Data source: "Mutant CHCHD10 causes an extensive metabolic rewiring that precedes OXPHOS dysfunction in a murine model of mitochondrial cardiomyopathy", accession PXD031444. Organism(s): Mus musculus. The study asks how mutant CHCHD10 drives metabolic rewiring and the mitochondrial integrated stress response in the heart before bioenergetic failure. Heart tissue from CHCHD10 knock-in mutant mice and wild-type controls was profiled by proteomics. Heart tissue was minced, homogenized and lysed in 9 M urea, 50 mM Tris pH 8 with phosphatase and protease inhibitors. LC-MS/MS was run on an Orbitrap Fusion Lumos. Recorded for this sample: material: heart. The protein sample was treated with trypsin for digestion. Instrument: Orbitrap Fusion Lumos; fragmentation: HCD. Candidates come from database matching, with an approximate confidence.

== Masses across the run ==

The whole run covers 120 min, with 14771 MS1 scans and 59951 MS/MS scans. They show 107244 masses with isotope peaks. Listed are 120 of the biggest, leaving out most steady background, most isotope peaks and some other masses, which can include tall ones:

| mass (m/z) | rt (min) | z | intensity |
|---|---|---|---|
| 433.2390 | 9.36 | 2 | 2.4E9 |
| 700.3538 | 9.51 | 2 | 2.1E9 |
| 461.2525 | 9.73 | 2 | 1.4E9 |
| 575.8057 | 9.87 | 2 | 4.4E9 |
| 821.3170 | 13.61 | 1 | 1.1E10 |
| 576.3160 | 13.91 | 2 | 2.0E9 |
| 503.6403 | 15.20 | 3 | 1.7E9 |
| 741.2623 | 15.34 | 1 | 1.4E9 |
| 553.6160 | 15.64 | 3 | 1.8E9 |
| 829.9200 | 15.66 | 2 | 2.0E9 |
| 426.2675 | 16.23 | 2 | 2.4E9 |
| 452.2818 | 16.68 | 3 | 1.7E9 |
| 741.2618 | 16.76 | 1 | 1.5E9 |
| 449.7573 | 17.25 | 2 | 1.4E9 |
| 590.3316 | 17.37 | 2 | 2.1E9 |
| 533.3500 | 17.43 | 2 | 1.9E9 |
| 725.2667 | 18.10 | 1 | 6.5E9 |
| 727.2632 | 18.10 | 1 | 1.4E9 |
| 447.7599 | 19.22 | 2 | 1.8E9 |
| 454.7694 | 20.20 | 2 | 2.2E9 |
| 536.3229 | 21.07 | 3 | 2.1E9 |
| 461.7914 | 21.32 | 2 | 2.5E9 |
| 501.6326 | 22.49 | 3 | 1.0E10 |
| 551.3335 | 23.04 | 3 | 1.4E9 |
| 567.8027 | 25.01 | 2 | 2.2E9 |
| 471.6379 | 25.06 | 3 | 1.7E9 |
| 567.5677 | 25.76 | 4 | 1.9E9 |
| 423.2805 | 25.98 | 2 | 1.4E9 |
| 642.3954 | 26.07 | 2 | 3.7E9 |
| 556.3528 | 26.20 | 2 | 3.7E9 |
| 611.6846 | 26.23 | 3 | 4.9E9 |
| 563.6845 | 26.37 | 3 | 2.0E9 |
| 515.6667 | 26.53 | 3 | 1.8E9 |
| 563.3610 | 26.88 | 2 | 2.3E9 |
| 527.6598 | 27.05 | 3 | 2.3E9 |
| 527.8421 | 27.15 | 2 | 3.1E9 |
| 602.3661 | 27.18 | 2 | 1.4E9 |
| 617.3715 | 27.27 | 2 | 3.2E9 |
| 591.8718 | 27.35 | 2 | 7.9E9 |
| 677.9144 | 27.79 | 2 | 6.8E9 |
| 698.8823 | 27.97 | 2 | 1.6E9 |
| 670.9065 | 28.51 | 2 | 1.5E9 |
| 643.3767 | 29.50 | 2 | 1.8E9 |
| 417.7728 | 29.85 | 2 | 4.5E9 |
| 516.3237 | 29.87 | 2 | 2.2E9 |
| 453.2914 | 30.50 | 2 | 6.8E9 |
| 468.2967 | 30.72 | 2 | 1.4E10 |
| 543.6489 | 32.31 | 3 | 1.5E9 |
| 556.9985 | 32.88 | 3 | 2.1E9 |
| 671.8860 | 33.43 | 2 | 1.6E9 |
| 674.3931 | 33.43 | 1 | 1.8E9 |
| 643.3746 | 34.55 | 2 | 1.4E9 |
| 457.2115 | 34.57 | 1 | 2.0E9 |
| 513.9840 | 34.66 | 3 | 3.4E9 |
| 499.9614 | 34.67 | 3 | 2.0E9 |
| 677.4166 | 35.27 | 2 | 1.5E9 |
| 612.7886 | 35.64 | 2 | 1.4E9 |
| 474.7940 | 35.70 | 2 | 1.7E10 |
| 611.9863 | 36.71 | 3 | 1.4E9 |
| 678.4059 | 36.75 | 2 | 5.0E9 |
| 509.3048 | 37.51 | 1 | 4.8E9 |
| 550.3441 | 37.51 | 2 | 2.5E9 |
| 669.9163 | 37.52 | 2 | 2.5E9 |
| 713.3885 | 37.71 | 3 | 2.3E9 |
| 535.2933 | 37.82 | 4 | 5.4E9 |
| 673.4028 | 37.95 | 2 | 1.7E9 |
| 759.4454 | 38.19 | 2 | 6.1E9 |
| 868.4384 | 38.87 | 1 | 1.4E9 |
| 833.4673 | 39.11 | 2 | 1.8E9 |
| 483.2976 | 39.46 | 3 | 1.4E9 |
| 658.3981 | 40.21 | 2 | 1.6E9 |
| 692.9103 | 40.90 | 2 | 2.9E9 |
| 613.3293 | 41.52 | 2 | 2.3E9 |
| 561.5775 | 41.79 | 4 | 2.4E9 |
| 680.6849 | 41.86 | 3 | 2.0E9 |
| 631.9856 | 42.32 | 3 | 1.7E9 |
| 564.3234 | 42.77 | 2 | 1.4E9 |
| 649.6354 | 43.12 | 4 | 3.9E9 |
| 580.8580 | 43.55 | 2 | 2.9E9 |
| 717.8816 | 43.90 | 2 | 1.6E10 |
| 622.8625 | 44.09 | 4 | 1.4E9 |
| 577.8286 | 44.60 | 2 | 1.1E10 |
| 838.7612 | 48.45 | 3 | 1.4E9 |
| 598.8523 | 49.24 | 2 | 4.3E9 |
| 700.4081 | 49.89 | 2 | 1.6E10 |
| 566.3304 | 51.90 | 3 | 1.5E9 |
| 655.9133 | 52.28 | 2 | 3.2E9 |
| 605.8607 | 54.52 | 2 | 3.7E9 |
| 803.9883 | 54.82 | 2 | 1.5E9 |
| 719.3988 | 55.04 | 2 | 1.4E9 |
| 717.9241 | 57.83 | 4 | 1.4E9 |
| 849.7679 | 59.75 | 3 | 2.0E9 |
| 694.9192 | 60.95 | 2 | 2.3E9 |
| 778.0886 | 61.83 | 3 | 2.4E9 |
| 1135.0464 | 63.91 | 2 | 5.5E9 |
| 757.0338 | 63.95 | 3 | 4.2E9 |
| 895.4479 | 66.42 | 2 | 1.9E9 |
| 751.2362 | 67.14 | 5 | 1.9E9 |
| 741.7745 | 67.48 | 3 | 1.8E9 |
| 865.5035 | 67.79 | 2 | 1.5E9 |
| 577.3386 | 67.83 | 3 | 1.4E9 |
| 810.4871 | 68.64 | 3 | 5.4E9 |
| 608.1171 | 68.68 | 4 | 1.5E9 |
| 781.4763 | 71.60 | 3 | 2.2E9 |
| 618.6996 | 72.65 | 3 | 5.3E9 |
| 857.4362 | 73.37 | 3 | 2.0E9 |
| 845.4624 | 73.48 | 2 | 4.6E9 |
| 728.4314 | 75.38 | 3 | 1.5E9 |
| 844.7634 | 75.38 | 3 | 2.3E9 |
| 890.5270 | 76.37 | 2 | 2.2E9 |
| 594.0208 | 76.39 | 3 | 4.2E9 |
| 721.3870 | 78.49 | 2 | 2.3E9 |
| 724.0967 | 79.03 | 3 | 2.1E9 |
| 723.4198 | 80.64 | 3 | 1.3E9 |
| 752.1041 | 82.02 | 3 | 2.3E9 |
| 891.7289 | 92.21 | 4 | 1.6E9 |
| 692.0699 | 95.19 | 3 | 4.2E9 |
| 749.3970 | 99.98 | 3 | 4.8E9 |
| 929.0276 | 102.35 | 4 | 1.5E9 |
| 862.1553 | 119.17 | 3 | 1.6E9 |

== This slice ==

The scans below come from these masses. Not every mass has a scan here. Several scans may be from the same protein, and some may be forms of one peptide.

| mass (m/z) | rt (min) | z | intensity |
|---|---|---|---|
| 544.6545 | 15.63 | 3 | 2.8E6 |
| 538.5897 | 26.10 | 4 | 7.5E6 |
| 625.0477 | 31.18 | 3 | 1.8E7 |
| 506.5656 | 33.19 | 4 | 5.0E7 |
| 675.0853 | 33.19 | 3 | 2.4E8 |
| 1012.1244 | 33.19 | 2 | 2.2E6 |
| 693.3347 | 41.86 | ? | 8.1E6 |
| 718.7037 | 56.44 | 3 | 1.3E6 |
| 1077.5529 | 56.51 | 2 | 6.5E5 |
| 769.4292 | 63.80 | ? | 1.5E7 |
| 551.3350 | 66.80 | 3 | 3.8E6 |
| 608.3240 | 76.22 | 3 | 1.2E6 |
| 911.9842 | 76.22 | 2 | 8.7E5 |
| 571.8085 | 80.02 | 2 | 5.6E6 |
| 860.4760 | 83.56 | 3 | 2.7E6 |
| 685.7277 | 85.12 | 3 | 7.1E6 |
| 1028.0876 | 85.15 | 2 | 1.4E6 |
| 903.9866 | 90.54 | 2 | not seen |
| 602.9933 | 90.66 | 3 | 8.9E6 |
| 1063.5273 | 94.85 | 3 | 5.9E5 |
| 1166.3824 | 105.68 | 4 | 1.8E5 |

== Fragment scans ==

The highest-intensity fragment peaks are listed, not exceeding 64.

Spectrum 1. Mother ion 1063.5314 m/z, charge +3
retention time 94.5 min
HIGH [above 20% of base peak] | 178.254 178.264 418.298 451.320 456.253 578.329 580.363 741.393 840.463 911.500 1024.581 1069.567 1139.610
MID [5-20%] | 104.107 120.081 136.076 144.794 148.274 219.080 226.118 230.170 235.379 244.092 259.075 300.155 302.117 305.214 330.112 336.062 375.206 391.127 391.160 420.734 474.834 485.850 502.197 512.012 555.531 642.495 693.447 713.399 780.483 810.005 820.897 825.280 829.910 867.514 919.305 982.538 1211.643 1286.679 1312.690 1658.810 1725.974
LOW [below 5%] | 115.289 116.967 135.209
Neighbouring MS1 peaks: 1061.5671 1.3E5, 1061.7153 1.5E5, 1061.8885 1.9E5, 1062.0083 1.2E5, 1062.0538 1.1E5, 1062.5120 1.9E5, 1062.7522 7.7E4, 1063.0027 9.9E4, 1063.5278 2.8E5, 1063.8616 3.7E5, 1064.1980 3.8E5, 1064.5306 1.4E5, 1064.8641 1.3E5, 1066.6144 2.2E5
Matches: none found

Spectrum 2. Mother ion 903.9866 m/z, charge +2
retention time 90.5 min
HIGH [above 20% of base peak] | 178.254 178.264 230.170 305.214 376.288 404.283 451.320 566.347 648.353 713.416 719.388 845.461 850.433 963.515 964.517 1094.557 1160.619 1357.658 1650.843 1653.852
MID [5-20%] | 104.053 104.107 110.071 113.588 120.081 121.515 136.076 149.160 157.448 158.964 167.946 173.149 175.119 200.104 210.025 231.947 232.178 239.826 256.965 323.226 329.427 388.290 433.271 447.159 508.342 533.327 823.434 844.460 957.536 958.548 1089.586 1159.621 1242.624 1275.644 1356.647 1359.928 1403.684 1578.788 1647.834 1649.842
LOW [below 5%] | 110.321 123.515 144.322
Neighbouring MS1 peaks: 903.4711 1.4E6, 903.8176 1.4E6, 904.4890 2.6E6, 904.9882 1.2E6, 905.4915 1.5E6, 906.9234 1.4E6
Matches:
1) [+304.2071]-VEDAMLMFDK[+304.2071] (0.99)
From: RNA-binding protein Musashi homolog 2 (Msi2, Q920Q6)
Fragment ions: 104.053 -> immonium M | 120.081 -> immonium F | 305.214 -> intact tag | 376.288 -> a1 | 404.283 -> b1 | 451.320 -> y1 | 533.327 -> b2 | 566.347 -> y2 | 648.353 -> b3 | 713.416 -> y3 | 719.388 -> b4 | 844.460 -> y4 | 850.433 -> b5 | 957.536 -> y5 | 958.548 -> y5+i | 963.515 -> b6 | 1094.557 -> b7 | 1159.621 -> y7 | 1356.647 -> b9 | 1403.684 -> y9

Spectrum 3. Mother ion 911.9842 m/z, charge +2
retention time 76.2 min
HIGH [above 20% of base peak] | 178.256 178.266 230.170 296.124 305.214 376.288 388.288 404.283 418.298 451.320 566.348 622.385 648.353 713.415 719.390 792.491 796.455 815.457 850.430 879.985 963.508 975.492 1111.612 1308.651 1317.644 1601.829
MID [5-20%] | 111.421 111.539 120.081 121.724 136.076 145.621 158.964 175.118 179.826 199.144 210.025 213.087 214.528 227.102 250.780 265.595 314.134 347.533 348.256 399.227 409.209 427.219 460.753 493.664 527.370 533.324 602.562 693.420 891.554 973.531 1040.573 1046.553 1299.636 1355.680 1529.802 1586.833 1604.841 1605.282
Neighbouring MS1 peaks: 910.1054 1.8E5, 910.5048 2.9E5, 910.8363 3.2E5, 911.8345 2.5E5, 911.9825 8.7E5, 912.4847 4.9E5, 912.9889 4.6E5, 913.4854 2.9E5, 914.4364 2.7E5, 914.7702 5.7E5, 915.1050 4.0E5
Compared with scan 2, the neutral mass is about 16.00 Da heavier. Shared peaks include that scan's b2, b3, b4, b5, b6, y1, y2 and y3. Shifted by that mass: scan 2's y5 to 973.531.
Matches:
1) [+304.2071]-VEDAMLM[+15.9949]FDK[+304.2071] (0.99)
From: RNA-binding protein Musashi homolog 2 (Msi2, Q920Q6)
Fragment ions: 120.081 -> immonium F | 305.214 -> intact tag | 376.288 -> a1 | 404.283 -> b1 | 451.320 -> y1 | 533.324 -> b2 | 566.348 -> y2 | 648.353 -> b3 | 713.415 -> y3 | 719.390 -> b4 | 796.455 -> y4-CH4SO | 850.430 -> b5 | 879.985 -> prec-CH4SO²⁺ | 963.508 -> b6 | 973.531 -> y5 | 1040.573 -> y6-CH4SO | 1046.553 -> b7-CH4SO | 1111.612 -> y7-CH4SO | 1308.651 -> b9-CH4SO | 1355.680 -> y9-CH4SO

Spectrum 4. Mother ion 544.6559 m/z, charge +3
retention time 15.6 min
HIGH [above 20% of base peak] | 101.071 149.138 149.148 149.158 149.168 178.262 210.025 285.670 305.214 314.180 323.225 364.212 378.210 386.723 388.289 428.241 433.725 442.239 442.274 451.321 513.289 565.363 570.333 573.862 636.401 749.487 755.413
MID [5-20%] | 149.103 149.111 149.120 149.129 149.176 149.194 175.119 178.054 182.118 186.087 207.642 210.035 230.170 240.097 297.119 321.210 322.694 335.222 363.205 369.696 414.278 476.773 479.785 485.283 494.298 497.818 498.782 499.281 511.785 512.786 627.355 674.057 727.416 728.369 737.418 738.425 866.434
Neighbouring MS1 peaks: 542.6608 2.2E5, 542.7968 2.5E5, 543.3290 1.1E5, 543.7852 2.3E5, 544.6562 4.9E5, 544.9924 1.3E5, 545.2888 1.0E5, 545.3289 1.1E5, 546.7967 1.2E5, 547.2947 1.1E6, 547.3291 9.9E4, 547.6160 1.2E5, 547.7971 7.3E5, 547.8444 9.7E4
Matches:
1) [+304.2071]-HQGQQLANK[+304.2071] (0.99)
From: Rho GTPase-activating protein 5 (Arhgap5, P97393)
Fragment ions: 101.071 -> immonium Q | 186.087 -> internal QG | 285.670 -> b2²⁺ | 305.214 -> intact tag | 314.180 -> b3²⁺ | 369.696 -> b4-NH3²⁺ | 378.210 -> b4²⁺ | 414.278 -> a1 | 433.725 -> b5-NH3²⁺ | 442.239 -> b5²⁺ | 442.274 -> b1 | 451.321 -> y1 | 498.782 -> b6²⁺ | 499.281 -> b6²⁺+i | 565.363 -> y2 | 570.333 -> b2 | 627.355 -> b3 | 636.401 -> y3 | 727.416 -> a4 | 749.487 -> y4 | 755.413 -> b4

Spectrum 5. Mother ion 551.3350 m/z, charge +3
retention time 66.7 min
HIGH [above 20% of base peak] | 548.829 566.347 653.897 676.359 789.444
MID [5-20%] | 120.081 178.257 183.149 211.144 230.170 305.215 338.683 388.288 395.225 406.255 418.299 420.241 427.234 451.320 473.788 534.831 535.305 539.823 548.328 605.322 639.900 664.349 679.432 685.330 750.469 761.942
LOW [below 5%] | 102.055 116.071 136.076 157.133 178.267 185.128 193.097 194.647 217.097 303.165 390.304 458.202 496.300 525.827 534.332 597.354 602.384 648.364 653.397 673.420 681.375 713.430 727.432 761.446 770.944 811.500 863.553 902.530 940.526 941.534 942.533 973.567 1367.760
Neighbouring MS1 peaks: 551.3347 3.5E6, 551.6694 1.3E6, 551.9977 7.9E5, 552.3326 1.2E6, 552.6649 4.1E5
Matches:
1) [+304.2071]-LQQDIEAVK[+304.2071] (0.80)
2) [+304.2071]-LQQDIAEVK[+304.2071] (0.10)
The order of two neighbouring residues is in doubt.
From: Keratin, type II cuticular Hb2 (Krt82, Q99M74) (or a close relative), a common contaminant, if the peptide is right
Fragment ions (top candidate): 102.055 -> immonium E | 305.215 -> intact tag | 390.304 -> a1 | 418.299 -> b1 | 451.320 -> y1 | 750.469 -> y4 | 761.446 -> a4 | 789.444 -> b4 | 863.553 -> y5 | 902.530 -> b5

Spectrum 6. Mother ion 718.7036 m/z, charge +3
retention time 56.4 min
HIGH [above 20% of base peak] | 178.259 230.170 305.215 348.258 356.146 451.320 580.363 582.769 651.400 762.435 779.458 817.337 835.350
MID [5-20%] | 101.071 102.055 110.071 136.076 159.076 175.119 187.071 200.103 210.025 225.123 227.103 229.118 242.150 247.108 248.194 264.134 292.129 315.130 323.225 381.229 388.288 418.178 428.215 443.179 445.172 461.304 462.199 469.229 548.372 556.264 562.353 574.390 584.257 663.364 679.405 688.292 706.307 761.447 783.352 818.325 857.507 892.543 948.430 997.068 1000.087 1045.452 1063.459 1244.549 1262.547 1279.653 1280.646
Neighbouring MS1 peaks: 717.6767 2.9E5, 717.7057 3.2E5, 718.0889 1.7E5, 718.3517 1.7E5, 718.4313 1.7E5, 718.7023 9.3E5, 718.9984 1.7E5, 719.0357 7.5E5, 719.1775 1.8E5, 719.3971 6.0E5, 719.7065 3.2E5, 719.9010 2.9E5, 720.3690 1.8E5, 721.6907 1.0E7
Matches:
1) QYTSPEEIDAQLQAEK[+304.2071] (0.99)
From: 28 kDa heat- and acid-stable phosphoprotein (Pdap1, Q3UHX2)
Fragment ions: 101.071 -> a1 | 102.055 -> immonium E | 136.076 -> immonium Y | 159.076 -> internal DA-CO | 187.071 -> internal DA | 200.103 -> internal AQ | 227.103 -> internal PE | 229.118 -> internal ID | 242.150 -> internal QL | 264.134 -> a2 | 292.129 -> b2 | 305.215 -> intact tag | 315.130 -> internal DAQ | 356.146 -> internal PEE | 381.229 -> y4-H2O²⁺ | 428.215 -> internal IDAQ | 443.179 -> internal SPEE | 451.320 -> y1 | 462.199 -> b4-H2O | 469.229 -> internal PEEI | 562.353 -> y2-H2O | 580.363 -> y2 | 584.257 -> internal PEEID | 651.400 -> y3 | 688.292 -> b6-H2O | 706.307 -> b6 | 761.447 -> y4-H2O | 762.435 -> y4-NH3 | 779.458 -> y4 | 817.337 -> b7-H2O | 818.325 -> b7-NH3 | 835.350 -> b7 | 892.543 -> y5 | 948.430 -> b8 | 1045.452 -> b9-H2O | 1063.459 -> b9 | 1244.549 -> b11-H2O | 1262.547 -> b11

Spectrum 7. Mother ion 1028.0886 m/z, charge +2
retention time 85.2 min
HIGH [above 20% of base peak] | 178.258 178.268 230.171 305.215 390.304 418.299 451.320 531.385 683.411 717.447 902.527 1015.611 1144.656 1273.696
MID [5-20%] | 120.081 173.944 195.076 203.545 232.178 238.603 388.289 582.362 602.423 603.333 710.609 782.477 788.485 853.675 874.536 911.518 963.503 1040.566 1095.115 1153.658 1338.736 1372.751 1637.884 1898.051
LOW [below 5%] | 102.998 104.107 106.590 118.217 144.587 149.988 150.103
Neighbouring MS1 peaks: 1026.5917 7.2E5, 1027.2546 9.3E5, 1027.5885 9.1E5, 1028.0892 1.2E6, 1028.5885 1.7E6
Matches:
1) [+304.2071]-LLADANLEEVTMK[+304.2071] (0.99)
From: Protein DEK (Dek, Q7TNV0)
Fragment ions: 305.215 -> intact tag | 390.304 -> a1 | 418.299 -> b1 | 451.320 -> y1 | 531.385 -> b2 | 582.362 -> y2 | 602.423 -> b3 | 683.411 -> y3 | 717.447 -> b4 | 782.477 -> y4 | 788.485 -> b5 | 874.536 -> a6 | 902.527 -> b6 | 911.518 -> y5 | 1015.611 -> b7 | 1040.566 -> y6 | 1144.656 -> b8 | 1153.658 -> y7 | 1273.696 -> b9 | 1338.736 -> y9 | 1637.884 -> y12

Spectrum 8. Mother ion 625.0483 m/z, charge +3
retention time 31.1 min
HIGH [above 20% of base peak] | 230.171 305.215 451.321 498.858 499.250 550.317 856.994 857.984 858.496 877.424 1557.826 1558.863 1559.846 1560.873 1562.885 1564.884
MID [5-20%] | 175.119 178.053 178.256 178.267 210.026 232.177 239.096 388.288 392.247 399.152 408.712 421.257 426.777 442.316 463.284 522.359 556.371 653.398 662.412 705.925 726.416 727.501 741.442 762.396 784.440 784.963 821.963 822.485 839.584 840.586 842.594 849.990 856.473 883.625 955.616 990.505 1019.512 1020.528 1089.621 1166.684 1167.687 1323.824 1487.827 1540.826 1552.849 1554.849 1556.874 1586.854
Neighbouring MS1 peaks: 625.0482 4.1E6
Matches:
1) [+304.2071]-SASPDDIK[+304.2071]K[+304.2071] (0.99)
From: DnaJ homolog subfamily B member 2 (Dnajb2, Q9QYI5)
Fragment ions: 305.215 -> intact tag | 392.247 -> b1 | 442.316 -> y2²⁺ | 451.321 -> y1 | 463.284 -> b2 | 498.858 -> y3²⁺ | 550.317 -> b3 | 556.371 -> y4²⁺ | 662.412 -> y6²⁺ | 705.925 -> y7²⁺ | 741.442 -> y8²⁺ | 762.396 -> b5 | 877.424 -> b6 | 883.625 -> y2 | 990.505 -> b7 | 1323.824 -> y6

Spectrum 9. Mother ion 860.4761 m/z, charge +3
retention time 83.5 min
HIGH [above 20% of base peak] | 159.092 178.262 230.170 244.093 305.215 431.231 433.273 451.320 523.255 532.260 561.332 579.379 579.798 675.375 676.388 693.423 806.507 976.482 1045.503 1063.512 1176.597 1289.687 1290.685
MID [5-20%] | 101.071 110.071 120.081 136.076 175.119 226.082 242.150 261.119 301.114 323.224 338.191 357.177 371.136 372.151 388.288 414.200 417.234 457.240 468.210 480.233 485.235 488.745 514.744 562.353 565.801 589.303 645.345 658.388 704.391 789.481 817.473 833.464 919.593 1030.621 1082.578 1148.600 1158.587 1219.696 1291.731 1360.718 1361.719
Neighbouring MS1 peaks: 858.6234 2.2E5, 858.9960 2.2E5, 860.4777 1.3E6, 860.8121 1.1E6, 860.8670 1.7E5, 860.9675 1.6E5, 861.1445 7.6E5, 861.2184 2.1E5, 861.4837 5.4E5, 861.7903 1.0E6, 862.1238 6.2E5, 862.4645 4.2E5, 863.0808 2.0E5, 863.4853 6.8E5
Matches:
1) [+304.2071]-QQNWDSLIAGDQLINQK[+304.2071] (0.99)
From: Synaptojanin-1 (Synj1, Q8CHC4)
Fragment ions: 101.071 -> immonium Q | 159.092 -> immonium W | 242.150 -> internal QL | 244.093 -> internal DQ | 301.114 -> internal GDQ | 305.215 -> intact tag | 357.177 -> internal DQL | 372.151 -> internal AGDQ | 414.200 -> internal GDQL | 433.273 -> b1 | 451.320 -> y1 | 561.332 -> b2 | 562.353 -> y2-NH3 | 579.379 -> y2 | 675.375 -> b3 | 693.423 -> y3 | 789.481 -> y4-NH3 | 806.507 -> y4 | 919.593 -> y5 | 976.482 -> b5 | 1030.621 -> y6-NH3 | 1045.503 -> b6-H2O | 1063.512 -> b6 | 1148.600 -> a7 | 1158.587 -> b7-H2O | 1176.597 -> b7 | 1219.696 -> y8 | 1289.687 -> b8 | 1290.685 -> b8+i | 1360.718 -> b9 | 1361.719 -> b9+i

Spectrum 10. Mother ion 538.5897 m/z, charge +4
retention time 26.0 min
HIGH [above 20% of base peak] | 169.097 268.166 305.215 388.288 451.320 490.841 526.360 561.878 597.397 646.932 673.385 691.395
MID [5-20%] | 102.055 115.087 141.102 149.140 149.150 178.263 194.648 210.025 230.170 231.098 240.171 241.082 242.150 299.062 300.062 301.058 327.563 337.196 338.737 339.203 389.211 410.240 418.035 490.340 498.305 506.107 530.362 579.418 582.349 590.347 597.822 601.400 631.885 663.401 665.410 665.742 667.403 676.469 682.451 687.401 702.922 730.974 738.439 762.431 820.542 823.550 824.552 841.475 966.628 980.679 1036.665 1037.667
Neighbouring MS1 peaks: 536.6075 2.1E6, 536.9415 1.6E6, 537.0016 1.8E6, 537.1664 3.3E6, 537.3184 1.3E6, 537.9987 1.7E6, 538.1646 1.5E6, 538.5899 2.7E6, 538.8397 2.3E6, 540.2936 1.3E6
Matches:
1) EEK[+304.2071]PAVAAAPK[+304.2071]K[+304.2071] (0.99)
From: Alpha-crystallin B chain (Cryab, P23927)
Fragment ions: 102.055 -> a1 | 141.102 -> internal PA-CO | 169.097 -> internal PA | 231.098 -> a2 | 241.082 -> b2-H2O | 242.150 -> internal AVA | 268.166 -> internal PAV | 305.215 -> intact tag | 327.563 -> y3³⁺ | 337.196 -> b3-H2O²⁺ | 339.203 -> internal PAVA | 410.240 -> internal PAVAA | 451.320 -> y1 | 490.841 -> y3²⁺ | 526.360 -> y4²⁺ | 530.362 -> internal K[+304.2071]P | 561.878 -> y5²⁺ | 597.397 -> y6²⁺ | 601.400 -> internal K[+304.2071]PA | 646.932 -> y7²⁺ | 663.401 -> a3 | 673.385 -> b3-H2O | 682.451 -> y8²⁺ | 691.395 -> b3 | 730.974 -> y9²⁺ | 841.475 -> b5-H2O | 980.679 -> y3

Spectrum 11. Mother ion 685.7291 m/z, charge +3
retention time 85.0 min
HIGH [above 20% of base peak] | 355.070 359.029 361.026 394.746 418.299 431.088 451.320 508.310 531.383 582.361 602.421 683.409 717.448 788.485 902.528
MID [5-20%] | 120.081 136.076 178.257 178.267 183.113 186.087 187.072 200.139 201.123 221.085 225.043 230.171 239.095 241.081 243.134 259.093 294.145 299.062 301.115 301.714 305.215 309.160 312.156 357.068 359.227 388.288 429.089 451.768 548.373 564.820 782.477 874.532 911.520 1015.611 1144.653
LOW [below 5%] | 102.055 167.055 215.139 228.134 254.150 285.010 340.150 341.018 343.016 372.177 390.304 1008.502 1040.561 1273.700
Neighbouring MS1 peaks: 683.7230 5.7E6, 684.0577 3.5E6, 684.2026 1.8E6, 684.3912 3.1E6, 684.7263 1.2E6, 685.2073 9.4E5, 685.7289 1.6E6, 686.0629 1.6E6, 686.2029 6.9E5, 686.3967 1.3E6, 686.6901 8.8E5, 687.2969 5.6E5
Same neutral mass as scan 7, in a different charge state and at about the same time. Shared peaks include that scan's b8, b9, y1, y2, y3, y4, y5 and y6.
Matches:
1) [+304.2071]-LLADANLEEVTMK[+304.2071] (0.99)
From: Protein DEK (Dek, Q7TNV0)
Fragment ions: 102.055 -> immonium E | 183.113 -> internal VT-H2O | 186.087 -> internal AN | 187.072 -> internal AD | 200.139 -> internal NL-CO | 201.123 -> internal VT | 215.139 -> internal LE-CO | 228.134 -> internal NL | 241.081 -> internal EE-H2O | 243.134 -> internal LE | 259.093 -> internal EE | 301.115 -> internal DAN | 305.215 -> intact tag | 372.177 -> internal LEE | 390.304 -> a1 | 418.299 -> b1 | 451.320 -> y1 | 531.383 -> b2 | 582.361 -> y2 | 602.421 -> b3 | 683.409 -> y3 | 717.448 -> b4 | 782.477 -> y4 | 788.485 -> b5 | 874.532 -> a6 | 902.528 -> b6 | 911.520 -> y5 | 1015.611 -> b7 | 1040.561 -> y6 | 1144.653 -> b8 | 1273.700 -> b9

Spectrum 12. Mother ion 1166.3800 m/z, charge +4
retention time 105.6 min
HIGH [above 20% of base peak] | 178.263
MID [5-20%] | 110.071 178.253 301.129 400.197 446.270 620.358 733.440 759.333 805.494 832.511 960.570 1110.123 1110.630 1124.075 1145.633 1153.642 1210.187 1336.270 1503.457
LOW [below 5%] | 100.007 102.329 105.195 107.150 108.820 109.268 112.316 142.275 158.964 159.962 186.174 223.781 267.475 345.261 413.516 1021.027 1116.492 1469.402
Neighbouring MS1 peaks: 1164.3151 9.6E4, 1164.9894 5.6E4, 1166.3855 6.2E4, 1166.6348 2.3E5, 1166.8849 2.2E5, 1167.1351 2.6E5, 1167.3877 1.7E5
Matches:
1) [+304.2071]-SVELVQQVDEDDAIYHVISPALSGNTK[+304.2071]PQDFVILASR (0.60)
From: Acyl-coenzyme A thioesterase 11 (Acot11, Q8VHQ9), if the peptide is right
Fragment ions: 110.071 -> immonium H | 400.197 -> internal YHV | 446.270 -> y4 | 620.358 -> b3 | 733.440 -> b4 | 805.494 -> y7 | 832.511 -> b5 | 960.570 -> b6 | 1145.633 -> y10

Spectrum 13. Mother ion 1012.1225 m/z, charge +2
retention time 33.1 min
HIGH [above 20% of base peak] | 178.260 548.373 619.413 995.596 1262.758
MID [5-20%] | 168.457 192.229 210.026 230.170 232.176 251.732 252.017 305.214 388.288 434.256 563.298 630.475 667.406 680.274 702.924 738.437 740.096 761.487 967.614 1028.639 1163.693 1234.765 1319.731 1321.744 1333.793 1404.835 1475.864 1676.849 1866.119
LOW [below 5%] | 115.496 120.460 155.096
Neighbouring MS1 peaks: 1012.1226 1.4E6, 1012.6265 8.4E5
Matches:
1) [+304.2071]-EEK[+304.2071]PAVAAAPK[+304.2071] (0.99)
From: Alpha-crystallin B chain (Cryab, P23927)
Fragment ions: 305.214 -> intact tag | 434.256 -> b1 | 548.373 -> y2 | 563.298 -> b2 | 619.413 -> y3 | 667.406 -> b7²⁺ | 702.924 -> b8²⁺ | 738.437 -> b9²⁺ | 761.487 -> y5 | 967.614 -> a3 | 995.596 -> b3 | 1028.639 -> y8 | 1163.693 -> b5 | 1234.765 -> a6 | 1262.758 -> b6 | 1333.793 -> b7 | 1404.835 -> b8 | 1475.864 -> b9

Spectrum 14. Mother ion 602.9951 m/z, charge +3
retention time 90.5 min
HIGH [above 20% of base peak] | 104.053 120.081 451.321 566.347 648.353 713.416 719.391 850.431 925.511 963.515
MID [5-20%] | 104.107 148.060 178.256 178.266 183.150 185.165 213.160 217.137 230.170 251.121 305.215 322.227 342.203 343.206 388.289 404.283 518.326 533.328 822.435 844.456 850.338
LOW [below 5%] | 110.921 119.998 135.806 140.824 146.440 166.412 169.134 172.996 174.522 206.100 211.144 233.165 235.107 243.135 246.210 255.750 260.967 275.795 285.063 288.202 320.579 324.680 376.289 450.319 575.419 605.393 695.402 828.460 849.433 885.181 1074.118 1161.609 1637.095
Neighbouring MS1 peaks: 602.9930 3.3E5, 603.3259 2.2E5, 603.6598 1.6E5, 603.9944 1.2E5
Same neutral mass as scan 2, in a different charge state and at about the same time. Recurring here: that scan's b3, b4, b5, b6, y1, y2, y3 and y4.
Matches:
1) [+304.2071]-VEDAMLMFDK[+304.2071] (0.99)
From: RNA-binding protein Musashi homolog 2 (Msi2, Q920Q6)
Fragment ions: 104.053 -> immonium M | 120.081 -> immonium F | 305.215 -> intact tag | 376.289 -> a1 | 404.283 -> b1 | 451.321 -> y1 | 533.328 -> b2 | 566.347 -> y2 | 648.353 -> b3 | 695.402 -> y3-H2O | 713.416 -> y3 | 719.391 -> b4 | 822.435 -> a5 | 844.456 -> y4 | 850.431 -> b5 | 963.515 -> b6

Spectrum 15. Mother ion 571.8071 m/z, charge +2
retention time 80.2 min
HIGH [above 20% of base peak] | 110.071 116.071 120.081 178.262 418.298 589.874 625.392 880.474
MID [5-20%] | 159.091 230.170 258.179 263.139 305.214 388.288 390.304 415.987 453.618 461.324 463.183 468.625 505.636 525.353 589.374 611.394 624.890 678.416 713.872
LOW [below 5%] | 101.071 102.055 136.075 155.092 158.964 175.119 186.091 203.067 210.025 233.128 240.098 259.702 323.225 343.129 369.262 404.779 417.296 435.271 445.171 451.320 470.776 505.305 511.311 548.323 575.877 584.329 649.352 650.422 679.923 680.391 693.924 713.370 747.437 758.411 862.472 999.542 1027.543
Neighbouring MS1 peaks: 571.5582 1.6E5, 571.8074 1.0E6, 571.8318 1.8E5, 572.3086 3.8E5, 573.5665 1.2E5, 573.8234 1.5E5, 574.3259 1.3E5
Matches:
1) [+304.2071]-LPYSDFP (0.85)
From: Large ribosomal subunit protein uL4m (Mrpl4, Q9DCU6)
Fragment ions: 116.071 -> y1 | 120.081 -> immonium F | 136.075 -> immonium Y | 203.067 -> internal SD | 263.139 -> y2 | 305.214 -> intact tag | 390.304 -> a1 | 418.298 -> b1 | 463.183 -> internal PYSD | 650.422 -> a3 | 678.416 -> b3 | 747.437 -> b4-H2O | 880.474 -> b5 | 999.542 -> a6 | 1027.543 -> b6

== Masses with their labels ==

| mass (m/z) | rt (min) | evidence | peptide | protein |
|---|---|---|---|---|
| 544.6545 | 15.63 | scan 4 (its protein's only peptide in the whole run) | [+304.2071]-HQGQQLANK[+304.2071] | Arhgap5 (rests on one peptide) |
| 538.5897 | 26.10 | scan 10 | EEK[+304.2071]PAVAAAPK[+304.2071]K[+304.2071] | Cryab |
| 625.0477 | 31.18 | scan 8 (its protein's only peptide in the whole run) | [+304.2071]-SASPDDIK[+304.2071]K[+304.2071] | Dnajb2 (rests on one peptide) |
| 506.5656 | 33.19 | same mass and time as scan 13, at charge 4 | [+304.2071]-EEK[+304.2071]PAVAAAPK[+304.2071] | Cryab |
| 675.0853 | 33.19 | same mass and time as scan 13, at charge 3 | [+304.2071]-EEK[+304.2071]PAVAAAPK[+304.2071] | Cryab |
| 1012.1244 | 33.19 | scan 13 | [+304.2071]-EEK[+304.2071]PAVAAAPK[+304.2071] | Cryab |
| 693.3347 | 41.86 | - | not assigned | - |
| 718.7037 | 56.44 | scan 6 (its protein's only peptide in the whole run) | QYTSPEEIDAQLQAEK[+304.2071] | Pdap1 (rests on one peptide) |
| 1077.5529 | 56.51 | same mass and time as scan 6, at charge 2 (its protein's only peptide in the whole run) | QYTSPEEIDAQLQAEK[+304.2071] | Pdap1 (rests on one peptide) |
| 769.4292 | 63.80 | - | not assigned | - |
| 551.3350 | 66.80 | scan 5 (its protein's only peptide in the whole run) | [+304.2071]-LQQDIEAVK[+304.2071] (uncertain) | Krt82 (or a close relative), a contaminant, if the peptide is right (rests on one peptide) |
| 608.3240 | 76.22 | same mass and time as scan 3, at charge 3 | [+304.2071]-VEDAMLM[+15.9949]FDK[+304.2071] | Msi2 |
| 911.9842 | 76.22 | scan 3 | [+304.2071]-VEDAMLM[+15.9949]FDK[+304.2071] | Msi2 |
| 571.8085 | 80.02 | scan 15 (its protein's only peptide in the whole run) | [+304.2071]-LPYSDFP | Mrpl4 (rests on one peptide) |
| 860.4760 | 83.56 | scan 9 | [+304.2071]-QQNWDSLIAGDQLINQK[+304.2071] | Synj1 |
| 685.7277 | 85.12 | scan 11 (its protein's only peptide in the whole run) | [+304.2071]-LLADANLEEVTMK[+304.2071] | Dek (rests on one peptide) |
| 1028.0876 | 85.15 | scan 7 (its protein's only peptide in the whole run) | [+304.2071]-LLADANLEEVTMK[+304.2071] | Dek (rests on one peptide) |
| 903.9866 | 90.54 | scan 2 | [+304.2071]-VEDAMLMFDK[+304.2071] | Msi2 |
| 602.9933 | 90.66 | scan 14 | [+304.2071]-VEDAMLMFDK[+304.2071] | Msi2 |
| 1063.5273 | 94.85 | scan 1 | not assigned | - |
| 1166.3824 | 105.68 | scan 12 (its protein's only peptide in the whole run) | [+304.2071]-SVELVQQVDEDDAIYHVISPALSGNTK[+304.2071]PQDFVILASR (uncertain) | Acot11, if the peptide is right (rests on one peptide) |

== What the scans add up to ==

- Scans 10 and 13: 2 peptides of Alpha-crystallin B chain (Cryab, P23927). These scans cover residues 164-175 of its 175 residues.